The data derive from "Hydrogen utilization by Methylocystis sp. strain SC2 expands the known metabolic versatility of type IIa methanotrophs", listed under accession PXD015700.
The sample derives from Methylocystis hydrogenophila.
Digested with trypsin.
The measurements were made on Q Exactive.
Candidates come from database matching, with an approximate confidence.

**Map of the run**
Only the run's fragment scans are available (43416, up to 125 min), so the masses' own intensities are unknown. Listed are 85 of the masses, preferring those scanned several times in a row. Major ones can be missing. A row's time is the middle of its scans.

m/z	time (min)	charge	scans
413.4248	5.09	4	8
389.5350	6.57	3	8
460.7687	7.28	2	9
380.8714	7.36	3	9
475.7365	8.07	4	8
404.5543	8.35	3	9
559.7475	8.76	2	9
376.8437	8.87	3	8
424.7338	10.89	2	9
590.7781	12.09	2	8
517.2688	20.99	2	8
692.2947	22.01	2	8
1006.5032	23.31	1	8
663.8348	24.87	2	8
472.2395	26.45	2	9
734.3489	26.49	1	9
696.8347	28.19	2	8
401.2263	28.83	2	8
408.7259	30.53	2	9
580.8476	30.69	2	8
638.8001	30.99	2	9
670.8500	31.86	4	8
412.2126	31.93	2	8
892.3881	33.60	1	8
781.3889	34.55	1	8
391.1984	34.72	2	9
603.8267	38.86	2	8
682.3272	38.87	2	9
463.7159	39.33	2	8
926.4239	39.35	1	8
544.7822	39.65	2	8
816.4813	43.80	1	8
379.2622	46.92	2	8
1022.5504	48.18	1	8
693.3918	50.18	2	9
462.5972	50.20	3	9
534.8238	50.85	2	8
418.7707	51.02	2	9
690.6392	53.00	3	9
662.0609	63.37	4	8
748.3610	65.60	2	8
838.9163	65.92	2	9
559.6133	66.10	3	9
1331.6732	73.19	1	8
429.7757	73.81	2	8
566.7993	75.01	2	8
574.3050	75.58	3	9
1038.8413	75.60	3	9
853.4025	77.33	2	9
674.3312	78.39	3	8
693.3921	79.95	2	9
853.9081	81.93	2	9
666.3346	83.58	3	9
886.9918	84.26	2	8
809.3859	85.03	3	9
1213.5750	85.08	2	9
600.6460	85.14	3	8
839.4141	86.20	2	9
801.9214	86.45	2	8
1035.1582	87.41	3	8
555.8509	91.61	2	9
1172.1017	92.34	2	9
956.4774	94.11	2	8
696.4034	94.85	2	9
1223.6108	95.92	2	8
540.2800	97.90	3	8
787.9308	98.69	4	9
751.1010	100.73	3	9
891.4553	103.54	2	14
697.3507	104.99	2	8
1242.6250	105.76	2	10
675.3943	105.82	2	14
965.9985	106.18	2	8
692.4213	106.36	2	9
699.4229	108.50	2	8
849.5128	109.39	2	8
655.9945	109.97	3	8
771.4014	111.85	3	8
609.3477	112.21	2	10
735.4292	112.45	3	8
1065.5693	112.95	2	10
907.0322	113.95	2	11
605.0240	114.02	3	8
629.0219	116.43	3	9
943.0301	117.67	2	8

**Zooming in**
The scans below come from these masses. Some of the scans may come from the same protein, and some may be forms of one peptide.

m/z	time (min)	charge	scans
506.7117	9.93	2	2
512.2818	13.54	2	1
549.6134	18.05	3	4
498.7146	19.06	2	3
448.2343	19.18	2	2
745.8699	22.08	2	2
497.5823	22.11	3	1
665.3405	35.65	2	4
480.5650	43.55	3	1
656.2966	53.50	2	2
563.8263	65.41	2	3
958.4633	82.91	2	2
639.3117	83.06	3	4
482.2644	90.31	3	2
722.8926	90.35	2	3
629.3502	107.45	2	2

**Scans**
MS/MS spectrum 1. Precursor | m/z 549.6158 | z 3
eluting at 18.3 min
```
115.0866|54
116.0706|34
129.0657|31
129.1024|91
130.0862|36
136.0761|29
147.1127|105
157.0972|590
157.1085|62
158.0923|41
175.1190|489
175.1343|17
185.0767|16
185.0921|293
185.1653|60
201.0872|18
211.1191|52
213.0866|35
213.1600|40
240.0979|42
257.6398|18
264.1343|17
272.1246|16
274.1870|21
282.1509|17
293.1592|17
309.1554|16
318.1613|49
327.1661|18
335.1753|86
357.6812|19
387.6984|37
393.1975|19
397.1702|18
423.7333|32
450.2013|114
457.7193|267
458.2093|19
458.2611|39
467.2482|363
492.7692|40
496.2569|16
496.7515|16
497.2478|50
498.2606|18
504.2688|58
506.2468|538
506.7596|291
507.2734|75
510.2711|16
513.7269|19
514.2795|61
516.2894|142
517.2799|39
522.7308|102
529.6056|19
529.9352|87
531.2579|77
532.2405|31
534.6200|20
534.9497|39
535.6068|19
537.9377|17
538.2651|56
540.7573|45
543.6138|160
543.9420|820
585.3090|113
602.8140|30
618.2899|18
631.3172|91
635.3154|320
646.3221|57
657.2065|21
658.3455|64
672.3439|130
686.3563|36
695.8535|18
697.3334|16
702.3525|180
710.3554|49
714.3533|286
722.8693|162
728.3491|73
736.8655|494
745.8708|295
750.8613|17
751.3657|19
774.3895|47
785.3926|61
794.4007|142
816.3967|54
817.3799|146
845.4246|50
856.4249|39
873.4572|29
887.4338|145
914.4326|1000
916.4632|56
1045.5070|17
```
Sequences that fit:
  RAQSAAEAARPYAER, 99%
Peak annotations:
543.94,parent-NH3^3
736.87,b14^2
175.12,y1
467.25,y8^2
635.32,y5
745.87,y14^2
714.35,b7
543.61,parent-H2O^3
672.34,b13^2
585.31,b6
728.35,b14-NH3^2
157.11,y1-H2O
514.28,b5
785.39,b8
646.32,y12^2
916.46,y8-NH3
538.27,y4
211.12,b2-NH3
497.25,b5-NH3
845.42,y7-NH3
710.36,y13^2
318.16,y5^2
774.39,y6-NH3
158.09,y1-NH3
856.42,b9
387.70,y6-NH3^2
686.36,a7
602.81,y11^2
136.08,imm. Y
393.20,b8^2
357.68,b7^2
498.26,b10-NH3^2
257.64,b5^2
618.29,y5-NH3
201.09,internal AE
1045.51,y9-NH3
293.16,b6^2
697.33,b7-NH3
272.12,internal AAE
496.26,b5-H2O
309.16,y5-H2O^2

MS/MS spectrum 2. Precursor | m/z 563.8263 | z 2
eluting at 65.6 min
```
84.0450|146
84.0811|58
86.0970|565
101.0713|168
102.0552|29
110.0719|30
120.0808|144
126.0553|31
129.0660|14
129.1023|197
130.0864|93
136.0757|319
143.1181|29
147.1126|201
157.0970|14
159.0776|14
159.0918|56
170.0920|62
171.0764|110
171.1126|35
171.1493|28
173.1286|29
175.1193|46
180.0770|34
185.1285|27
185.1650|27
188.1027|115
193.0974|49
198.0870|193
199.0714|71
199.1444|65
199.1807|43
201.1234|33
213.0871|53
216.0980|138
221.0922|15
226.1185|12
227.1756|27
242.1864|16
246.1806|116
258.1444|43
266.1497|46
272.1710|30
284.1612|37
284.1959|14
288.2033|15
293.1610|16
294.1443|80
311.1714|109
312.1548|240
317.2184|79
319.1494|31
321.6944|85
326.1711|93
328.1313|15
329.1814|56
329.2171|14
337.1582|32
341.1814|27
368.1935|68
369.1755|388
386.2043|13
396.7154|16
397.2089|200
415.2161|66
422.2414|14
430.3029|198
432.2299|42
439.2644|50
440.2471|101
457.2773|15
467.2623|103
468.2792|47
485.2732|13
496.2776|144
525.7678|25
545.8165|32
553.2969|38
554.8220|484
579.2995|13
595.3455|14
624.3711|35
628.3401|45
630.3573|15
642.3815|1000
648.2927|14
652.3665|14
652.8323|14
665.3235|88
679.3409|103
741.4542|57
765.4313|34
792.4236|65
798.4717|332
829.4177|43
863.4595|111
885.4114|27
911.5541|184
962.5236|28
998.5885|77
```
Sequences that fit:
  QSLGVPDLAVK, 99%
Peak annotations:
642.38,y6
86.10,imm. L/I
554.82,parent-H2O^2
369.18,b4-NH3
798.47,y8
312.15,b3-NH3
147.11,y1
397.21,internal PDLA
430.30,y4
129.10,y1-H2O
198.09,b2-H2O
911.55,y9
101.07,a1
84.05,imm. Q-NH3
496.28,internal PDLAV
216.10,b2
246.18,y2
188.10,a2
863.46,b9-H2O
311.17,b3-H2O
467.26,b5-H2O
679.34,b7-H2O
130.09,y1-NH3
326.17,internal PDL
321.69,y6^2
317.22,y3
998.59,y10
199.07,b2-NH3
368.19,b4-H2O
792.42,b8-H2O
84.08,imm. K-NH3
741.45,y7
329.18,b3
213.09,internal PD
258.14,internal SLG
624.37,y6-H2O
171.11,internal LG
201.12,internal SL
143.12,internal LG-CO
173.13,internal SL-CO
962.52,b10-H2O
185.13,internal LA
457.28,a5
284.20,internal LAV
157.10,internal GV
386.20,b4
485.27,b5

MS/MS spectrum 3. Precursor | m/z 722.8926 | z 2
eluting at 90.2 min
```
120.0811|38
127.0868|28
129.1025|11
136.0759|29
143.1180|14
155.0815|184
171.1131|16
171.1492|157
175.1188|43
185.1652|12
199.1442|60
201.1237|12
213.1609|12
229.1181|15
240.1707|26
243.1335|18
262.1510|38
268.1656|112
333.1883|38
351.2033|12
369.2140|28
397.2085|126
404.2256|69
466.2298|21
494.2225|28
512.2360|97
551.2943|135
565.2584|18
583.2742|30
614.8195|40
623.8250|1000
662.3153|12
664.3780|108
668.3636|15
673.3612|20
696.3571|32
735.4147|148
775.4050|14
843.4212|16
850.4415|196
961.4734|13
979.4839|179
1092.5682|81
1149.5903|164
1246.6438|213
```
Sequences that fit:
  VVPGLEDALFAASR, 99%
Peak annotations:
623.83,y12^2
1246.64,y12
850.44,y8
155.08,internal PG
979.48,y9
1149.59,y11
171.15,a2
735.41,y7
551.29,y5
397.21,internal PGLE
268.17,internal PGL
664.38,y6
512.24,internal PGLED
1092.57,y10
404.23,y4
199.14,b2
175.12,y1
614.82,y12-H2O^2
333.19,y3
262.15,y2
120.08,imm. F
583.27,internal PGLEDA
127.09,internal PG-CO
673.36,y13^2
243.13,internal LE
171.11,internal GL
143.12,internal GL-CO
961.47,y9-H2O

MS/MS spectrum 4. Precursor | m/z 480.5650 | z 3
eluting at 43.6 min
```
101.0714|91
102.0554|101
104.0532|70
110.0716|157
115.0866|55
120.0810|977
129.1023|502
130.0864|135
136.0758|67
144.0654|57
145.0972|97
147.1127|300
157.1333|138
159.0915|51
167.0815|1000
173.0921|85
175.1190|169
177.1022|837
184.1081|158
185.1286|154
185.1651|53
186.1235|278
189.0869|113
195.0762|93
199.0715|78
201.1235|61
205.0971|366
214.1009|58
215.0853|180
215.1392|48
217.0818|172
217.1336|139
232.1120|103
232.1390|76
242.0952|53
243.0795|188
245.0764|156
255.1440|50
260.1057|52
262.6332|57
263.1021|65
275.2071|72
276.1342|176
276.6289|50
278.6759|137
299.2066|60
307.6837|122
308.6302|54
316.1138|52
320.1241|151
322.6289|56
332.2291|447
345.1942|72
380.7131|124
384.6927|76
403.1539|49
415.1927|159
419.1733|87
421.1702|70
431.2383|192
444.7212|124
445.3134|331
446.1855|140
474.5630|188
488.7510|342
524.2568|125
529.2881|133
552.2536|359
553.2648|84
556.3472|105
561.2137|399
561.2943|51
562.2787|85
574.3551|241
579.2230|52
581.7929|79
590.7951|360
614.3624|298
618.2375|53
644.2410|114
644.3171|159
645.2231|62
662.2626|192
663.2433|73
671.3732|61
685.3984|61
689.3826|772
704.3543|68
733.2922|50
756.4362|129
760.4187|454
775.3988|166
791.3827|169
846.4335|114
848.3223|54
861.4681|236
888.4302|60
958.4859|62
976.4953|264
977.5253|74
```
Sequences that fit:
  QMGFDTADEIGKK, 99%
Peak annotations:
120.08,imm. F
177.10,internal GF-CO
689.38,y6
129.10,y1-H2O
760.42,y7
332.23,y3
561.21,b5-H2O
205.10,internal GF
590.80,y11^2
488.75,y9^2
445.31,y4
147.11,y1
186.12,internal GK
976.50,y9
574.36,y5
861.47,y8
662.26,b6-H2O
431.24,y8^2
243.08,b2-NH3
474.56,parent-H2O^3
217.08,internal DT
245.08,internal DE
320.12,internal GFD
446.19,b4-H2O
278.68,y5-H2O^2
130.09,y1-NH3
380.71,y7^2
189.09,internal DT-CO
556.35,y5-H2O
232.11,a2
102.06,imm. E
145.10,internal TA-CO
101.07,a1
173.09,internal TA
581.79,y11-H2O^2
199.07,internal DT-H2O
663.24,b6-NH3
275.21,y2
345.19,y6^2
104.05,imm. M
421.17,internal GFDT
263.10,internal FD
958.49,y9-H2O
671.37,y6-H2O
299.21,internal IGK
848.32,b8-H2O
242.10,b2-H2O
316.11,internal ADE
579.22,b5
260.11,b2
733.29,b7-H2O

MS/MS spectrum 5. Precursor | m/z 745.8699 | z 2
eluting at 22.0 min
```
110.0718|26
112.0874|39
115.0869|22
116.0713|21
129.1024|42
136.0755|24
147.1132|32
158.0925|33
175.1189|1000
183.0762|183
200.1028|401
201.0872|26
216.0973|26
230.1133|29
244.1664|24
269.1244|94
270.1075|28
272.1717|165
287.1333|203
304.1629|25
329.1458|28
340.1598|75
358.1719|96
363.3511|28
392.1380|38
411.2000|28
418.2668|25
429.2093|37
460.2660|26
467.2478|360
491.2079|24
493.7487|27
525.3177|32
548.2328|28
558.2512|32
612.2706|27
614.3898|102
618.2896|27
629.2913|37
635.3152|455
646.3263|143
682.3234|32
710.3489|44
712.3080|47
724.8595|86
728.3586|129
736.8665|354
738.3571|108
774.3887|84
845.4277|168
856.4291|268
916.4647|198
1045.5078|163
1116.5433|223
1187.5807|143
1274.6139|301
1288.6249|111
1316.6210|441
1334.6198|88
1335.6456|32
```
Relative to scan 1, this peptide measures about 156.10 Da lighter. Shared peaks include scan 1's y1, y5, y8^2, y12^2 and y13^2. Shifted by that mass: scan 1's b5 to 358.17 (b4 here), b6 to 429.21 (b5 here), b7 to 558.25 (b6 here), b8 to 629.29 (b7 here).
Sequences that fit:
  AQSAAEAARPYAER, 99%
Peak annotations:
175.12,y1
635.32,y5
1316.62,b13
200.10,b2
467.25,y8^2
736.87,parent-H2O^2
1274.61,y12-NH3
856.43,b9
1116.54,b11
287.13,b3
916.46,y8-NH3
183.08,b2-NH3
845.43,y7-NH3
1045.51,y9-NH3
646.33,y12^2
1187.58,b12
1288.62,a13
358.17,b4
269.12,b3-H2O
774.39,y6-NH3
340.16,b4-H2O
710.35,y13^2
112.09,imm. R-NH3
629.29,b7
429.21,b5
158.09,y1-NH3
558.25,b6
230.11,internal SAA
411.20,b5-H2O
270.11,b3-NH3
618.29,y5-NH3
216.10,internal QS
201.09,internal AE
304.16,y2
136.08,imm. Y

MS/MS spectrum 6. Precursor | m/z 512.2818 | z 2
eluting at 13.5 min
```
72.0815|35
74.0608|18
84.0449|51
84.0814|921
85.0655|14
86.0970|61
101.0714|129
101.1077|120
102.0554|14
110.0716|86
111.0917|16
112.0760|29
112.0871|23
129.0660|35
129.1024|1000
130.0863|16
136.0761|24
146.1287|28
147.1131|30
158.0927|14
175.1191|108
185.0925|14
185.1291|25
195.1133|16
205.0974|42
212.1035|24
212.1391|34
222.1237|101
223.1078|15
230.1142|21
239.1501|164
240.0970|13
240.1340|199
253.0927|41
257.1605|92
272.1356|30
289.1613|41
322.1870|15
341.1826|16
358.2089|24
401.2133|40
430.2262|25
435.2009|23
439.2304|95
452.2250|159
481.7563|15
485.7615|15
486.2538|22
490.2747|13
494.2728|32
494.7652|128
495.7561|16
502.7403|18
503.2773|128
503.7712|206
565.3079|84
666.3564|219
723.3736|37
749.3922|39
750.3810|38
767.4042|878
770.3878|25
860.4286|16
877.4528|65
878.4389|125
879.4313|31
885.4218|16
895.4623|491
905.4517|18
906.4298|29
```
Sequences that fit:
  KQTTIYNR, 60%
  KQTTLYNR, 35%
Peak annotations (best match):
84.08,imm. K-NH3
767.40,y6
895.46,y7
666.36,y5
503.77,parent-NH3^2
240.13,b2-NH3
239.15,b2-H2O
452.23,y3
101.07,imm. Q
503.28,parent-H2O^2
878.44,y7-NH3
101.11,a1
175.12,y1
439.23,y7-H2O^2
257.16,b2
565.31,y4
877.45,y7-H2O
86.10,imm. L/I
84.04,imm. Q-NH3
289.16,y2
749.39,y6-H2O
750.38,y6-NH3
272.14,y2-NH3
358.21,b3
212.10,internal QT-H2O
136.08,imm. Y
435.20,y3-NH3
112.09,imm. R-NH3
230.11,internal QT
74.06,imm. T
341.18,b3-NH3
158.09,y1-NH3

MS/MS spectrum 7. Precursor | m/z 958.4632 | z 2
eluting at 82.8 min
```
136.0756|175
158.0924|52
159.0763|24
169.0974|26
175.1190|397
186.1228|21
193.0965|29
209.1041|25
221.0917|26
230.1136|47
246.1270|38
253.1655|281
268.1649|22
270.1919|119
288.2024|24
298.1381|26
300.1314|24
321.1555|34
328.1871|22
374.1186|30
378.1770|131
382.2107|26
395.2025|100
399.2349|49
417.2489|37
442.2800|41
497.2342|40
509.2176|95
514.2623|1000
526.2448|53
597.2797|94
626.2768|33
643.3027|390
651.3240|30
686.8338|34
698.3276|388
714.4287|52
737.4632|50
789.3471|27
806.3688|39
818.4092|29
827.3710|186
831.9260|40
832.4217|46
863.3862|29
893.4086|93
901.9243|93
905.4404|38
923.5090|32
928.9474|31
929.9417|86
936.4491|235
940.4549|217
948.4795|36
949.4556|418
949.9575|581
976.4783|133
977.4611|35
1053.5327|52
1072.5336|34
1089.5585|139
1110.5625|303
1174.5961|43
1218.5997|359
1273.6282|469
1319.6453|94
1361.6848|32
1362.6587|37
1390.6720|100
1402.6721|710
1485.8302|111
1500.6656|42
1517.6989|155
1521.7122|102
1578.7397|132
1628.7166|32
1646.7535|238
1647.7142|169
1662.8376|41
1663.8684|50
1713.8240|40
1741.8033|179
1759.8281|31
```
Sequences that fit:
  IREDEYGLLETAMGYR, 99%
Peak annotations:
514.26,b4
1402.67,y12
949.96,parent-NH3^2
1273.63,y11
949.46,parent-H2O^2
175.12,y1
643.30,b5
698.33,y6
1218.60,b10
1110.56,y10
253.17,b2-NH3
1646.75,y14
940.45,y8
827.37,y7
1741.80,b15
136.08,imm. Y
1517.70,y13
1089.56,b9
976.48,b8
1578.74,b14
378.18,y3-NH3
270.19,b2
1521.71,b13
395.20,y3
1390.67,b12
509.22,y4-NH3
597.28,y5
1319.65,b11
893.41,y15-NH3^2
901.92,y15^2
526.24,y4
158.09,y1-NH3
1053.53,y9
399.23,b3
1500.67,y13-NH3
1713.82,a15
497.23,b4-NH3
806.37,b6
948.48,a8
686.83,b12-H2O^2
321.16,y2-NH3
1072.53,b9-NH3
626.28,b5-NH3
1628.72,y14-H2O
374.12,internal EDE
651.32,b11-H2O^2
863.39,b7
193.10,internal YG-CO
789.35,b6-NH3
221.09,internal YG
382.21,b3-NH3

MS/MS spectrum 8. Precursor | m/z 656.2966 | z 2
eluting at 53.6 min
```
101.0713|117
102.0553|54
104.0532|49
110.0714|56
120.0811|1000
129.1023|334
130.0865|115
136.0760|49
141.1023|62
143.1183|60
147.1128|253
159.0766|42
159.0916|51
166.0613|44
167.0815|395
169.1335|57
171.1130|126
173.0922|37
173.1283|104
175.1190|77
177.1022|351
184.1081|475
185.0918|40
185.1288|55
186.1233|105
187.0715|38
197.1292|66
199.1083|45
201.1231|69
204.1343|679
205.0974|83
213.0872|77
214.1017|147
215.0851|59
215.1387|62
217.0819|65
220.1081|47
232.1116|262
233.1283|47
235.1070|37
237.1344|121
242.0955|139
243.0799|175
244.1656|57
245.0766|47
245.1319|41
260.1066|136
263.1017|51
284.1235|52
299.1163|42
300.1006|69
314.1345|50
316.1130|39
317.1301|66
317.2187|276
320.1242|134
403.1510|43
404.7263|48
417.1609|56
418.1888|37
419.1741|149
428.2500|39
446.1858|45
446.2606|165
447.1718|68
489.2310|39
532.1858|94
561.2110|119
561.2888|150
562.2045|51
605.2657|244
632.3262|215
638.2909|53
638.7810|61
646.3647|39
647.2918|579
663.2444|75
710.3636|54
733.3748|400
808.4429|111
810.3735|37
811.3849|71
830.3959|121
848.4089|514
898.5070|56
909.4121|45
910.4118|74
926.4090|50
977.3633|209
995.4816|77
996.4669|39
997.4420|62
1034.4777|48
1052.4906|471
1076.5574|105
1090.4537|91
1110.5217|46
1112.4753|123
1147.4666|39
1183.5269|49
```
Against scan 4, the neutral mass is about 128.09 Da lighter. The peaks in common include scan 4's b2 and y1. Moved by the same mass: scan 4's y3 to 204.13 (y2 here), y4 to 317.22 (y3 here), y5 to 446.26 (y4 here), y6 to 561.29 (y5 here), y7 to 632.33 (y6 here).
Sequences that fit:
  QMGFDTADEIGK, 99%
Peak annotations:
120.08,imm. F
204.13,y2
647.29,parent-H2O^2
1052.49,y10
733.37,y7
177.10,internal GF-CO
129.10,y1-H2O
317.22,y3
232.11,a2
147.11,y1
632.33,y6
977.36,b9-H2O
243.08,b2-NH3
446.26,y4
561.29,y5
242.10,b2-H2O
260.11,b2
320.12,internal GFD
171.11,internal IG
830.40,y8-H2O
561.21,b5-H2O
101.07,a1
130.09,y1-NH3
186.12,y2-H2O
1090.45,b10-H2O
205.10,internal GF
663.24,b6-NH3
300.10,b3-NH3
447.17,b4-NH3
317.13,b3
217.08,internal DT
143.12,internal IG-CO
417.16,internal TADE
102.06,imm. E
263.10,internal FD
104.05,imm. M
1183.53,y11
1034.48,y10-H2O
245.08,internal DE
446.19,b4-H2O
299.12,b3-H2O
159.08,internal AD-CO
428.25,y4-H2O
316.11,internal ADE
489.23,y9-H2O^2
1147.47,b11-H2O
187.07,internal AD
173.09,internal TA
235.11,internal FD-CO

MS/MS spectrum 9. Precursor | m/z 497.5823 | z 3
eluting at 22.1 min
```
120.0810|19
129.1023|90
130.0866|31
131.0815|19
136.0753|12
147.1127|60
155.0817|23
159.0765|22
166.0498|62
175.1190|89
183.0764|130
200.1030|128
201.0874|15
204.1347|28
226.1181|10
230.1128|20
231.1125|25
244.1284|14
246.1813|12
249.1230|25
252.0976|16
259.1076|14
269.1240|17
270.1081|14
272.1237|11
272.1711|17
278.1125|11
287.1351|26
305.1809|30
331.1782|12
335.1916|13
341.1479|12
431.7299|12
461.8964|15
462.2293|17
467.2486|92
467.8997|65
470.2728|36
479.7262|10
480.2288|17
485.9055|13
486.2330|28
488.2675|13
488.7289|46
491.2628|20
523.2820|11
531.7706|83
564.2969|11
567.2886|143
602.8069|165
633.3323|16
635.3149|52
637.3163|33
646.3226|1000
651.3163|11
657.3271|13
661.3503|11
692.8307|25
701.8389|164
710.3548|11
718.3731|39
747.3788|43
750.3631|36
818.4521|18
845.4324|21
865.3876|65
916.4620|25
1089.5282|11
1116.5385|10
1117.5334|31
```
Same neutral mass as scan 5, at another charge and at about the same time. Recurring here: scan 5's b2, b3, b11, y1, y5, y8^2, y12^2 and y13^2.
Sequences that fit:
  AQSAAEAARPYAER, 99%
Peak annotations:
646.32,y12^2
602.81,y11^2
701.84,y13-NH3^2
567.29,y10^2
183.08,b2-NH3
200.10,b2
467.25,y8^2
175.12,y1
531.77,y9^2
635.31,y5
637.32,y12-H2O^2
287.14,b3
916.46,y8-NH3
159.08,internal SA
845.43,y7-NH3
230.11,internal SAA
131.08,internal SA-CO
269.12,b3-H2O
201.09,internal AE
270.11,b3-NH3
431.73,y7^2
136.08,imm. Y
341.15,b4-NH3
272.12,internal AAE
710.35,y13^2
1116.54,b11
Further peaks fit a co-eluting peptide: EFGPTQSTK (2+, m/z 497.75): y1 147.11, y3 335.19, y5 564.30, y6 661.35, y7 718.37

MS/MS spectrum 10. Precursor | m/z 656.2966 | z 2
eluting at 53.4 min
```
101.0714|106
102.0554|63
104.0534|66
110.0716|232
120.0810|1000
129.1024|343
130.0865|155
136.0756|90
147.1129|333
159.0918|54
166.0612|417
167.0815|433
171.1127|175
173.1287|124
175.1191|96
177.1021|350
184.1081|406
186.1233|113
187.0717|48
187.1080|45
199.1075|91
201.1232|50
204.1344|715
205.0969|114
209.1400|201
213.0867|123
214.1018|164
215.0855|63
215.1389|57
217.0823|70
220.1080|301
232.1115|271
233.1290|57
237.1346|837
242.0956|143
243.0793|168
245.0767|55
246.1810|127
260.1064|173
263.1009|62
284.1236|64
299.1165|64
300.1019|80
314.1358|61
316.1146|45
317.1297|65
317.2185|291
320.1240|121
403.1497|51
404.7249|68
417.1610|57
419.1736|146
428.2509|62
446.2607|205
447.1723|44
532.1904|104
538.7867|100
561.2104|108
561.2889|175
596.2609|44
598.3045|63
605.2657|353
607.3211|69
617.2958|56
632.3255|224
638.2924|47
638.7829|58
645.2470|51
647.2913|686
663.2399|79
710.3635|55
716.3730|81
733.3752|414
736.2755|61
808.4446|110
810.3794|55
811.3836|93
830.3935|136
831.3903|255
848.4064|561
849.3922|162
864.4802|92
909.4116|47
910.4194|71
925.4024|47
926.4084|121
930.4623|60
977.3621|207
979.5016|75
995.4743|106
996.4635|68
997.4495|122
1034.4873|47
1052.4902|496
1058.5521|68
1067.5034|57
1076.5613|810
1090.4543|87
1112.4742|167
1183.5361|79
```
Same precursor as scan 8 and at about the same time. The peaks in common include scan 8's y2, y3, y4, y5, y6, y7, y10 and y11.
Sequences that fit:
  QMGFDTADEIGK, 99%
Peak annotations:
120.08,imm. F
204.13,y2
647.29,parent-H2O^2
848.41,y8
1052.49,y10
733.38,y7
177.10,internal GF-CO
129.10,y1-H2O
147.11,y1
317.22,y3
232.11,a2
632.33,y6
977.36,b9-H2O
446.26,y4
171.11,internal IG
561.29,y5
260.11,b2
243.08,b2-NH3
130.09,y1-NH3
242.10,b2-H2O
830.39,y8-H2O
320.12,internal GFD
205.10,internal GF
186.12,y2-H2O
561.21,b5-H2O
995.47,y9
101.07,a1
1090.45,b10-H2O
300.10,b3-NH3
663.24,b6-NH3
1183.54,y11
217.08,internal DT
104.05,imm. M
317.13,b3
299.12,b3-H2O
102.06,imm. E
263.10,internal FD
428.25,y4-H2O
417.16,internal TADE
245.08,internal DE
403.15,internal DTAD
187.07,internal AD
1034.49,y10-H2O
316.11,internal ADE
187.11,y2-NH3
447.17,b4-NH3

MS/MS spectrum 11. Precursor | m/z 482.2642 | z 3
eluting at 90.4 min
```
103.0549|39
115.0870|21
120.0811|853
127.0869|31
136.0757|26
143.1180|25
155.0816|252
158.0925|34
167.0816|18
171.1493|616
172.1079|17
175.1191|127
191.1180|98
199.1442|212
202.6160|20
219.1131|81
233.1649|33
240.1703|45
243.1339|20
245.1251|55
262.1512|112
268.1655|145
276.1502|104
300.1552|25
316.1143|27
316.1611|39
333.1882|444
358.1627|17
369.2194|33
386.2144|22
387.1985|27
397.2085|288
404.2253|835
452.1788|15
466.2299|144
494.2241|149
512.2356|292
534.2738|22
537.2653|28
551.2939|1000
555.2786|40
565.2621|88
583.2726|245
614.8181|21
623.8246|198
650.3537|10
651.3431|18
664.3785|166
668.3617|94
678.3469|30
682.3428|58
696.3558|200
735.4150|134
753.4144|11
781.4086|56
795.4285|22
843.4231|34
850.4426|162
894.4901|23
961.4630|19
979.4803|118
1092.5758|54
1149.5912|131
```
Same neutral mass as scan 3, in a different charge state and at about the same time. Recurring here: scan 3's y5, y6, y7, y8, y9, y10, y11 and y12^2.
Sequences that fit:
  VVPGLEDALFAASR, 99%
Peak annotations:
551.29,y5
120.08,imm. F
404.23,y4
171.15,a2
333.19,y3
512.24,internal PGLED
397.21,internal PGLE
155.08,internal PG
583.27,internal PGLEDA
199.14,b2
623.82,y12^2
664.38,y6
850.44,y8
268.17,internal PGL
735.42,y7
1149.59,y11
175.12,y1
979.48,y9
262.15,y2
276.15,y5^2
191.12,internal FA-CO
219.11,internal FA
781.41,b8
245.13,y2-NH3
1092.58,y10
316.16,y3-NH3
158.09,y1-NH3
127.09,internal PG-CO
316.11,internal EDA
387.20,y4-NH3
300.16,internal GLE
894.49,b9
386.21,y4-H2O
614.82,y12-H2O^2
202.62,y4^2
243.13,internal LE
358.16,internal LED
753.41,a8

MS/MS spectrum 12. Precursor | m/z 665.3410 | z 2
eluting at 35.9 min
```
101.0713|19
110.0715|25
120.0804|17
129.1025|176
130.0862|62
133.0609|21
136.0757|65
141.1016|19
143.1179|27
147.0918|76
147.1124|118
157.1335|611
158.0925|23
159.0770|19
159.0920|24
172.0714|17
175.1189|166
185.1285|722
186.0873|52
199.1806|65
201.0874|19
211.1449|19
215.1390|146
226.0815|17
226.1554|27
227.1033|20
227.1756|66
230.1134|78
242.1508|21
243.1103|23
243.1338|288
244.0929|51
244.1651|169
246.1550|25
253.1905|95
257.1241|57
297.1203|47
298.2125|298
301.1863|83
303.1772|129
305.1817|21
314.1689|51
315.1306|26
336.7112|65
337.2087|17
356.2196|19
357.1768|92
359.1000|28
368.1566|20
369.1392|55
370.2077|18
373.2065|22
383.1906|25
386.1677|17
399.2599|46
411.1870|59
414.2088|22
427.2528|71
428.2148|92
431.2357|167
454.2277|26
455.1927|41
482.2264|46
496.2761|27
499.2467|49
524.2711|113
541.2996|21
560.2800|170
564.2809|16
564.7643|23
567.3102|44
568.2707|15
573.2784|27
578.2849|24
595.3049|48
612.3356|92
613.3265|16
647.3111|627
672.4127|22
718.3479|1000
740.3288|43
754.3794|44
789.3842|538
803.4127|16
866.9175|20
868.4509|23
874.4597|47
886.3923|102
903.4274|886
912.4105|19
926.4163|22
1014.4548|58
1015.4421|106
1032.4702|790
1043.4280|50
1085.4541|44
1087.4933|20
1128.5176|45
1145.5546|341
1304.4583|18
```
Sequences that fit:
  ALLENAASEQGAR, 99%
Peak annotations:
718.35,y7
903.43,y9
1032.47,y10
185.13,b2
647.31,y6
157.13,a2
789.38,y8
1145.55,y11
298.21,b3
243.13,internal LE
560.28,y5
431.24,y4
175.12,y1
215.14,internal LE-CO
303.18,y3
524.27,b5-NH3
1015.44,y10-NH3
428.21,internal LENA
612.34,b6
357.18,internal LEN
230.11,internal AAS
427.25,b4
227.18,internal LL
199.18,internal LL-CO
1014.45,y10-H2O
257.12,internal NAA
186.09,internal NA
244.09,internal EN
595.30,b6-NH3
297.12,internal ENA-H2O
399.26,a4
1128.52,y11-NH3
573.28,y11^2
315.13,internal ENA
246.16,y2
564.76,y11-NH3^2
158.09,y1-NH3
414.21,y4-NH3
541.30,b5
159.08,internal AS
101.07,imm. Q
356.22,internal LLE
226.08,internal EN-H2O
386.17,internal ENAA
564.28,y11-H2O^2

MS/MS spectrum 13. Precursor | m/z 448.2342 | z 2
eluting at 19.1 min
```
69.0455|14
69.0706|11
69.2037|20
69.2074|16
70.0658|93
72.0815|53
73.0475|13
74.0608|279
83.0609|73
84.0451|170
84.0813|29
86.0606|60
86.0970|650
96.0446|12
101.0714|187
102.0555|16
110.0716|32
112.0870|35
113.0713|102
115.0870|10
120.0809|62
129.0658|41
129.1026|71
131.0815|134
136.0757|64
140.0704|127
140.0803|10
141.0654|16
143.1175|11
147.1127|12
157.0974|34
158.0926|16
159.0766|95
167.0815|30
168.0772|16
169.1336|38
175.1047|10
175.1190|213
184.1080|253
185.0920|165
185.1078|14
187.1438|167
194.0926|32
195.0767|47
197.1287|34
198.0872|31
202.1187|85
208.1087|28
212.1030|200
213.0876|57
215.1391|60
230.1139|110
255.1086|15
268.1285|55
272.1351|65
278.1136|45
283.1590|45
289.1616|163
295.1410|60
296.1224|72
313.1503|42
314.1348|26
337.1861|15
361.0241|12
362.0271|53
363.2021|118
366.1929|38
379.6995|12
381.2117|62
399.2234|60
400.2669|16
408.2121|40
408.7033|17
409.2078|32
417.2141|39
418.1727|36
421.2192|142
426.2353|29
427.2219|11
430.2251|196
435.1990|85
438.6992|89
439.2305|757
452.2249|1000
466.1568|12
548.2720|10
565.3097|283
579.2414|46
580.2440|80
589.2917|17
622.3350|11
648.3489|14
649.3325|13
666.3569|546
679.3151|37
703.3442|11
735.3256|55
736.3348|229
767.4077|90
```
Sequences that fit:
  QTTIYNR, 60%
  QTTLYNR, 35%
Peak annotations (best match):
452.22,y3
439.23,parent-H2O^2
86.10,imm. L/I
666.36,y5
565.31,y4
74.06,imm. T
175.12,y1
212.10,b2-H2O
101.07,a1
84.05,imm. Q-NH3
187.14,internal TI-CO
289.16,y2
230.11,b2
767.41,y6
202.12,a2
435.20,y3-NH3
272.14,y2-NH3
136.08,imm. Y
215.14,internal TI
213.09,b2-NH3
283.16,y4^2
278.11,internal YN
313.15,b3-H2O
112.09,imm. R-NH3
197.13,internal TI-H2O
426.24,b4-H2O
314.13,b3-NH3
158.09,y1-NH3
648.35,y5-H2O
649.33,y5-NH3
427.22,b4-NH3
703.34,b6-H2O

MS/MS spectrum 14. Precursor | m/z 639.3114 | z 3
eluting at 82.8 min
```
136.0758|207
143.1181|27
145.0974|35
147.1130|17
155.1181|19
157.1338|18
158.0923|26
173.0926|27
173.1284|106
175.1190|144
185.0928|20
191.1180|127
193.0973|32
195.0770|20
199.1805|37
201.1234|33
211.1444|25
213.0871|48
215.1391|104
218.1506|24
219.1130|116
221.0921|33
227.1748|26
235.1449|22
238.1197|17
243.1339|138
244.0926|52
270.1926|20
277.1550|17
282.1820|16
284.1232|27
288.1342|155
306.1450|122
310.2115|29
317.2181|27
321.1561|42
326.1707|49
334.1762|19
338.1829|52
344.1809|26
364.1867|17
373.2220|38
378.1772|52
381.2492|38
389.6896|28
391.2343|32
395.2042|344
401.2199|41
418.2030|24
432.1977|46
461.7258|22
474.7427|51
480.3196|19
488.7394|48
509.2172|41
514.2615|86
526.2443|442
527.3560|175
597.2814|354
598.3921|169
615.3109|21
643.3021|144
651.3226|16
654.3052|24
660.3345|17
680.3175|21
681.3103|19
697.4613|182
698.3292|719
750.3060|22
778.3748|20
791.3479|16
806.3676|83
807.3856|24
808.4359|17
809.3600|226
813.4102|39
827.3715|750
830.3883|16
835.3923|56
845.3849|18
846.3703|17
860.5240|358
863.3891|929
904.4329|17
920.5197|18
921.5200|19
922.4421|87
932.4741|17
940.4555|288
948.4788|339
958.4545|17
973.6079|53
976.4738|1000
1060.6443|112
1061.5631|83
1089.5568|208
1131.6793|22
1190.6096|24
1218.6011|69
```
Same neutral mass as scan 7, in a different charge state and at about the same time. Recurring here: scan 7's b10, y1, y3, y4, y5, y6, y7 and y8.
Sequences that fit:
  IREDEYGLLETAMGYR, 99%
Peak annotations:
976.47,b8
863.39,b7
827.37,y7
698.33,y6
526.24,y4
597.28,y5
395.20,y3
948.48,a8
940.46,y8
809.36,y7-H2O
1089.56,b9
136.08,imm. Y
175.12,y1
643.30,b5
243.13,internal LE
191.12,b3-H2O^2
215.14,internal LE-CO
922.44,y8-H2O
514.26,b4
806.37,b6
1061.56,a9
1218.60,b10
835.39,a7
338.18,y2
378.18,y3-NH3
326.17,internal LET-H2O
488.74,b8^2
432.20,b7^2
321.16,y2-NH3
509.22,y4-NH3
199.18,internal LL-CO
145.10,internal TA-CO
221.09,internal YG
193.10,internal YG-CO
173.09,internal TA
227.17,internal LL
158.09,y1-NH3
344.18,internal LET
1190.61,a10
461.73,y8-H2O^2
680.32,y6-H2O
615.31,a5
778.37,a6
270.19,b2
334.18,internal YGL
845.38,b7-H2O
958.45,b8-H2O
846.37,b7-NH3
651.32,b11-H2O^2
Further peaks fit a co-eluting peptide: FASIYVAPLVAK (2+, m/z 639.88): y1 147.11, y2 218.15, b2 219.11, b3 306.15, y3 317.22, y5 527.36, y6 598.39, y7 697.46, y8 860.52, y9 973.61, y10 1060.64, y11 1131.68

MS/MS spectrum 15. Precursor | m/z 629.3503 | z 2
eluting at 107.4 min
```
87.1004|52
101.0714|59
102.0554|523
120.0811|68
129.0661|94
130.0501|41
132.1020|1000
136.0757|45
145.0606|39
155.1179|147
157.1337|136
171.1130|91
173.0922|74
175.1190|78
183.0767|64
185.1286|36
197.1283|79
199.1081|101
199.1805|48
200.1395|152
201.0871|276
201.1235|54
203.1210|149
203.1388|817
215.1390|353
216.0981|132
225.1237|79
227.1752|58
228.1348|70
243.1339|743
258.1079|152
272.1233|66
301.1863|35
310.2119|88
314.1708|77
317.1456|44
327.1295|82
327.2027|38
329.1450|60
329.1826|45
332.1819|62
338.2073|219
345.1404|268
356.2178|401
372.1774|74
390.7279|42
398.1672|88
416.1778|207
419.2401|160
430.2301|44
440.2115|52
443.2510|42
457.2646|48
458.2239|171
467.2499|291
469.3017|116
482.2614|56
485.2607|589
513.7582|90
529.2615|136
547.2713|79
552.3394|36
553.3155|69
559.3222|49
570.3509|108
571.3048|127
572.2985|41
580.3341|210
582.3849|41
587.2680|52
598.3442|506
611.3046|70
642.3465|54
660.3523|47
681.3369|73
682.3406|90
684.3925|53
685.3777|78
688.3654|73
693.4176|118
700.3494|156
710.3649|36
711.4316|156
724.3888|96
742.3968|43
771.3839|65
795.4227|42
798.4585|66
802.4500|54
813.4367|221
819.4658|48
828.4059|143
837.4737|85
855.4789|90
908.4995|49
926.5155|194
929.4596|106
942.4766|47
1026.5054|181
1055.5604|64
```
Sequences that fit:
  ELIEIISGAEAL, 99%
Peak annotations:
132.10,y1
203.14,y2
243.13,b2
485.26,b4
102.06,a1
598.34,b5
356.22,b3
215.14,a2
467.25,b4-H2O
201.09,internal AE
345.14,internal SGAE
338.21,b3-H2O
580.33,b5-H2O
926.52,b9
711.43,b6
258.11,internal GAE
529.26,y6-H2O
216.10,internal SGA
693.42,b6-H2O
469.30,internal LIEI
570.35,a5
129.07,internal GA
855.48,b8
837.47,b8-H2O
225.12,b2-H2O
547.27,y6
314.17,y3-H2O
173.09,internal AE-CO
272.12,internal AEA
798.46,b7
183.08,internal AE-H2O
1055.56,b10
332.18,y3
329.15,internal GAEA
101.07,internal GA-CO
227.18,internal LI
201.12,internal IS
642.35,y7-H2O
908.50,b9-H2O
199.18,internal LI-CO
457.26,a4
660.35,y7
329.18,internal ISGA
443.25,internal EIIS
145.06,internal SG
185.13,y2-H2O

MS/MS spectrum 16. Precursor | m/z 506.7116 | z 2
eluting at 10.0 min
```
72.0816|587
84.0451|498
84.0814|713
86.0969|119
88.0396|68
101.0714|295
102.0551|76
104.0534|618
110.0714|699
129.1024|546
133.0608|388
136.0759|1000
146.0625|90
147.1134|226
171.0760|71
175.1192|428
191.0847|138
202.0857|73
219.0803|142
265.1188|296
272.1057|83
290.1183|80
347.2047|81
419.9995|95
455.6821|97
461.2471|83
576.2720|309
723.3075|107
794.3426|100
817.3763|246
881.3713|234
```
Sequences that fit:
  MSAM[Oxidation]DNATR, 99%
Peak annotations:
104.05,imm. M
175.12,y1
576.27,y5
817.38,y8-CH4SO
881.37,y8
219.08,b2
191.08,a2
723.31,y6
794.34,y7
272.11,b3-H2O
461.25,y4
347.20,y3
290.12,b3
88.04,imm. D

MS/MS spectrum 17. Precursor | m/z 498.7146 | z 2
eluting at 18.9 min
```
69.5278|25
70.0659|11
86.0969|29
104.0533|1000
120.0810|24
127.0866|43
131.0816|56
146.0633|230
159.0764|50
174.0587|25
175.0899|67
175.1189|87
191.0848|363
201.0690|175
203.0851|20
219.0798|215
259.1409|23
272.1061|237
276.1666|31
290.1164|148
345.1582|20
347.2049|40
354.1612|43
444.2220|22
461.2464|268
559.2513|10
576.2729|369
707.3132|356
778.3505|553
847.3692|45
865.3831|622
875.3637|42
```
Against scan 16, this peptide measures about 15.99 Da lighter. The peaks in common include that scan's b2, b3, y1, y3, y4 and y5. Moved by the same mass: that scan's y6 to 707.31, y7 to 778.35, y8 to 865.38.
Sequences that fit:
  MSAMDNATR, 99%
Peak annotations:
104.05,imm. M
865.38,y8
778.35,y7
576.27,y5
191.08,a2
707.31,y6
461.25,y4
272.11,b3-H2O
219.08,b2
201.07,b2-H2O
290.12,b3
175.12,y1
175.09,internal AM-CO
131.08,internal SA-CO
159.08,internal SA
847.37,y8-H2O
354.16,y6^2
347.20,y3
276.17,y2
259.14,y2-NH3
444.22,y4-NH3
345.16,y6-H2O^2
203.09,internal AM
559.25,y5-NH3

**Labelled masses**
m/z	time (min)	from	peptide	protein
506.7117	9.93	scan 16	MSAM[Oxidation]DNATR	atpG
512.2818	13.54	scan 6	KQTTIYNR (I or L uncertain)	atpG
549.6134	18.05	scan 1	RAQSAAEAARPYAER	atpG
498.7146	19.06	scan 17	MSAMDNATR	atpG
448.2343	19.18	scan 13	QTTIYNR (I or L uncertain)	atpG
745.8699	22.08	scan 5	AQSAAEAARPYAER	atpG
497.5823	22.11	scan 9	AQSAAEAARPYAER	atpG
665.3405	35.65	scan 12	ALLENAASEQGAR	atpG
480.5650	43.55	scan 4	QMGFDTADEIGKK	atpG
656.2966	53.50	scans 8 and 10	QMGFDTADEIGK	atpG
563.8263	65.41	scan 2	QSLGVPDLAVK	FAD-binding protein (A0ABX6EKN9)
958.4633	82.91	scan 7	IREDEYGLLETAMGYR	FAD-binding protein (A0ABX6EKN9)
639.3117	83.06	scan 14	IREDEYGLLETAMGYR	FAD-binding protein (A0ABX6EKN9)
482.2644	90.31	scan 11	VVPGLEDALFAASR	FAD-binding protein (A0ABX6EKN9)
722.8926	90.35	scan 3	VVPGLEDALFAASR	FAD-binding protein (A0ABX6EKN9)
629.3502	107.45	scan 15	ELIEIISGAEAL	atpG

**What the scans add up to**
- Scans 1, 4, 5, 6, 8, 9, 10, 12, 13, 15, 16 and 17: 9 peptides of ATP synthase gamma chain (atpG, A0ABX6EKH6, Methylocystis rosea). These scans cover residues 34-48, 146-158, 237-258, 266-273 and 282-293 of its 293 residues.
- Scans 2, 3, 7, 11 and 14: 3 peptides of FAD-binding protein (F7D13_10745, A0ABX6EKN9, Methylocystis rosea). These scans cover residues 59-72, 264-274 and 376-391 of its 548 residues.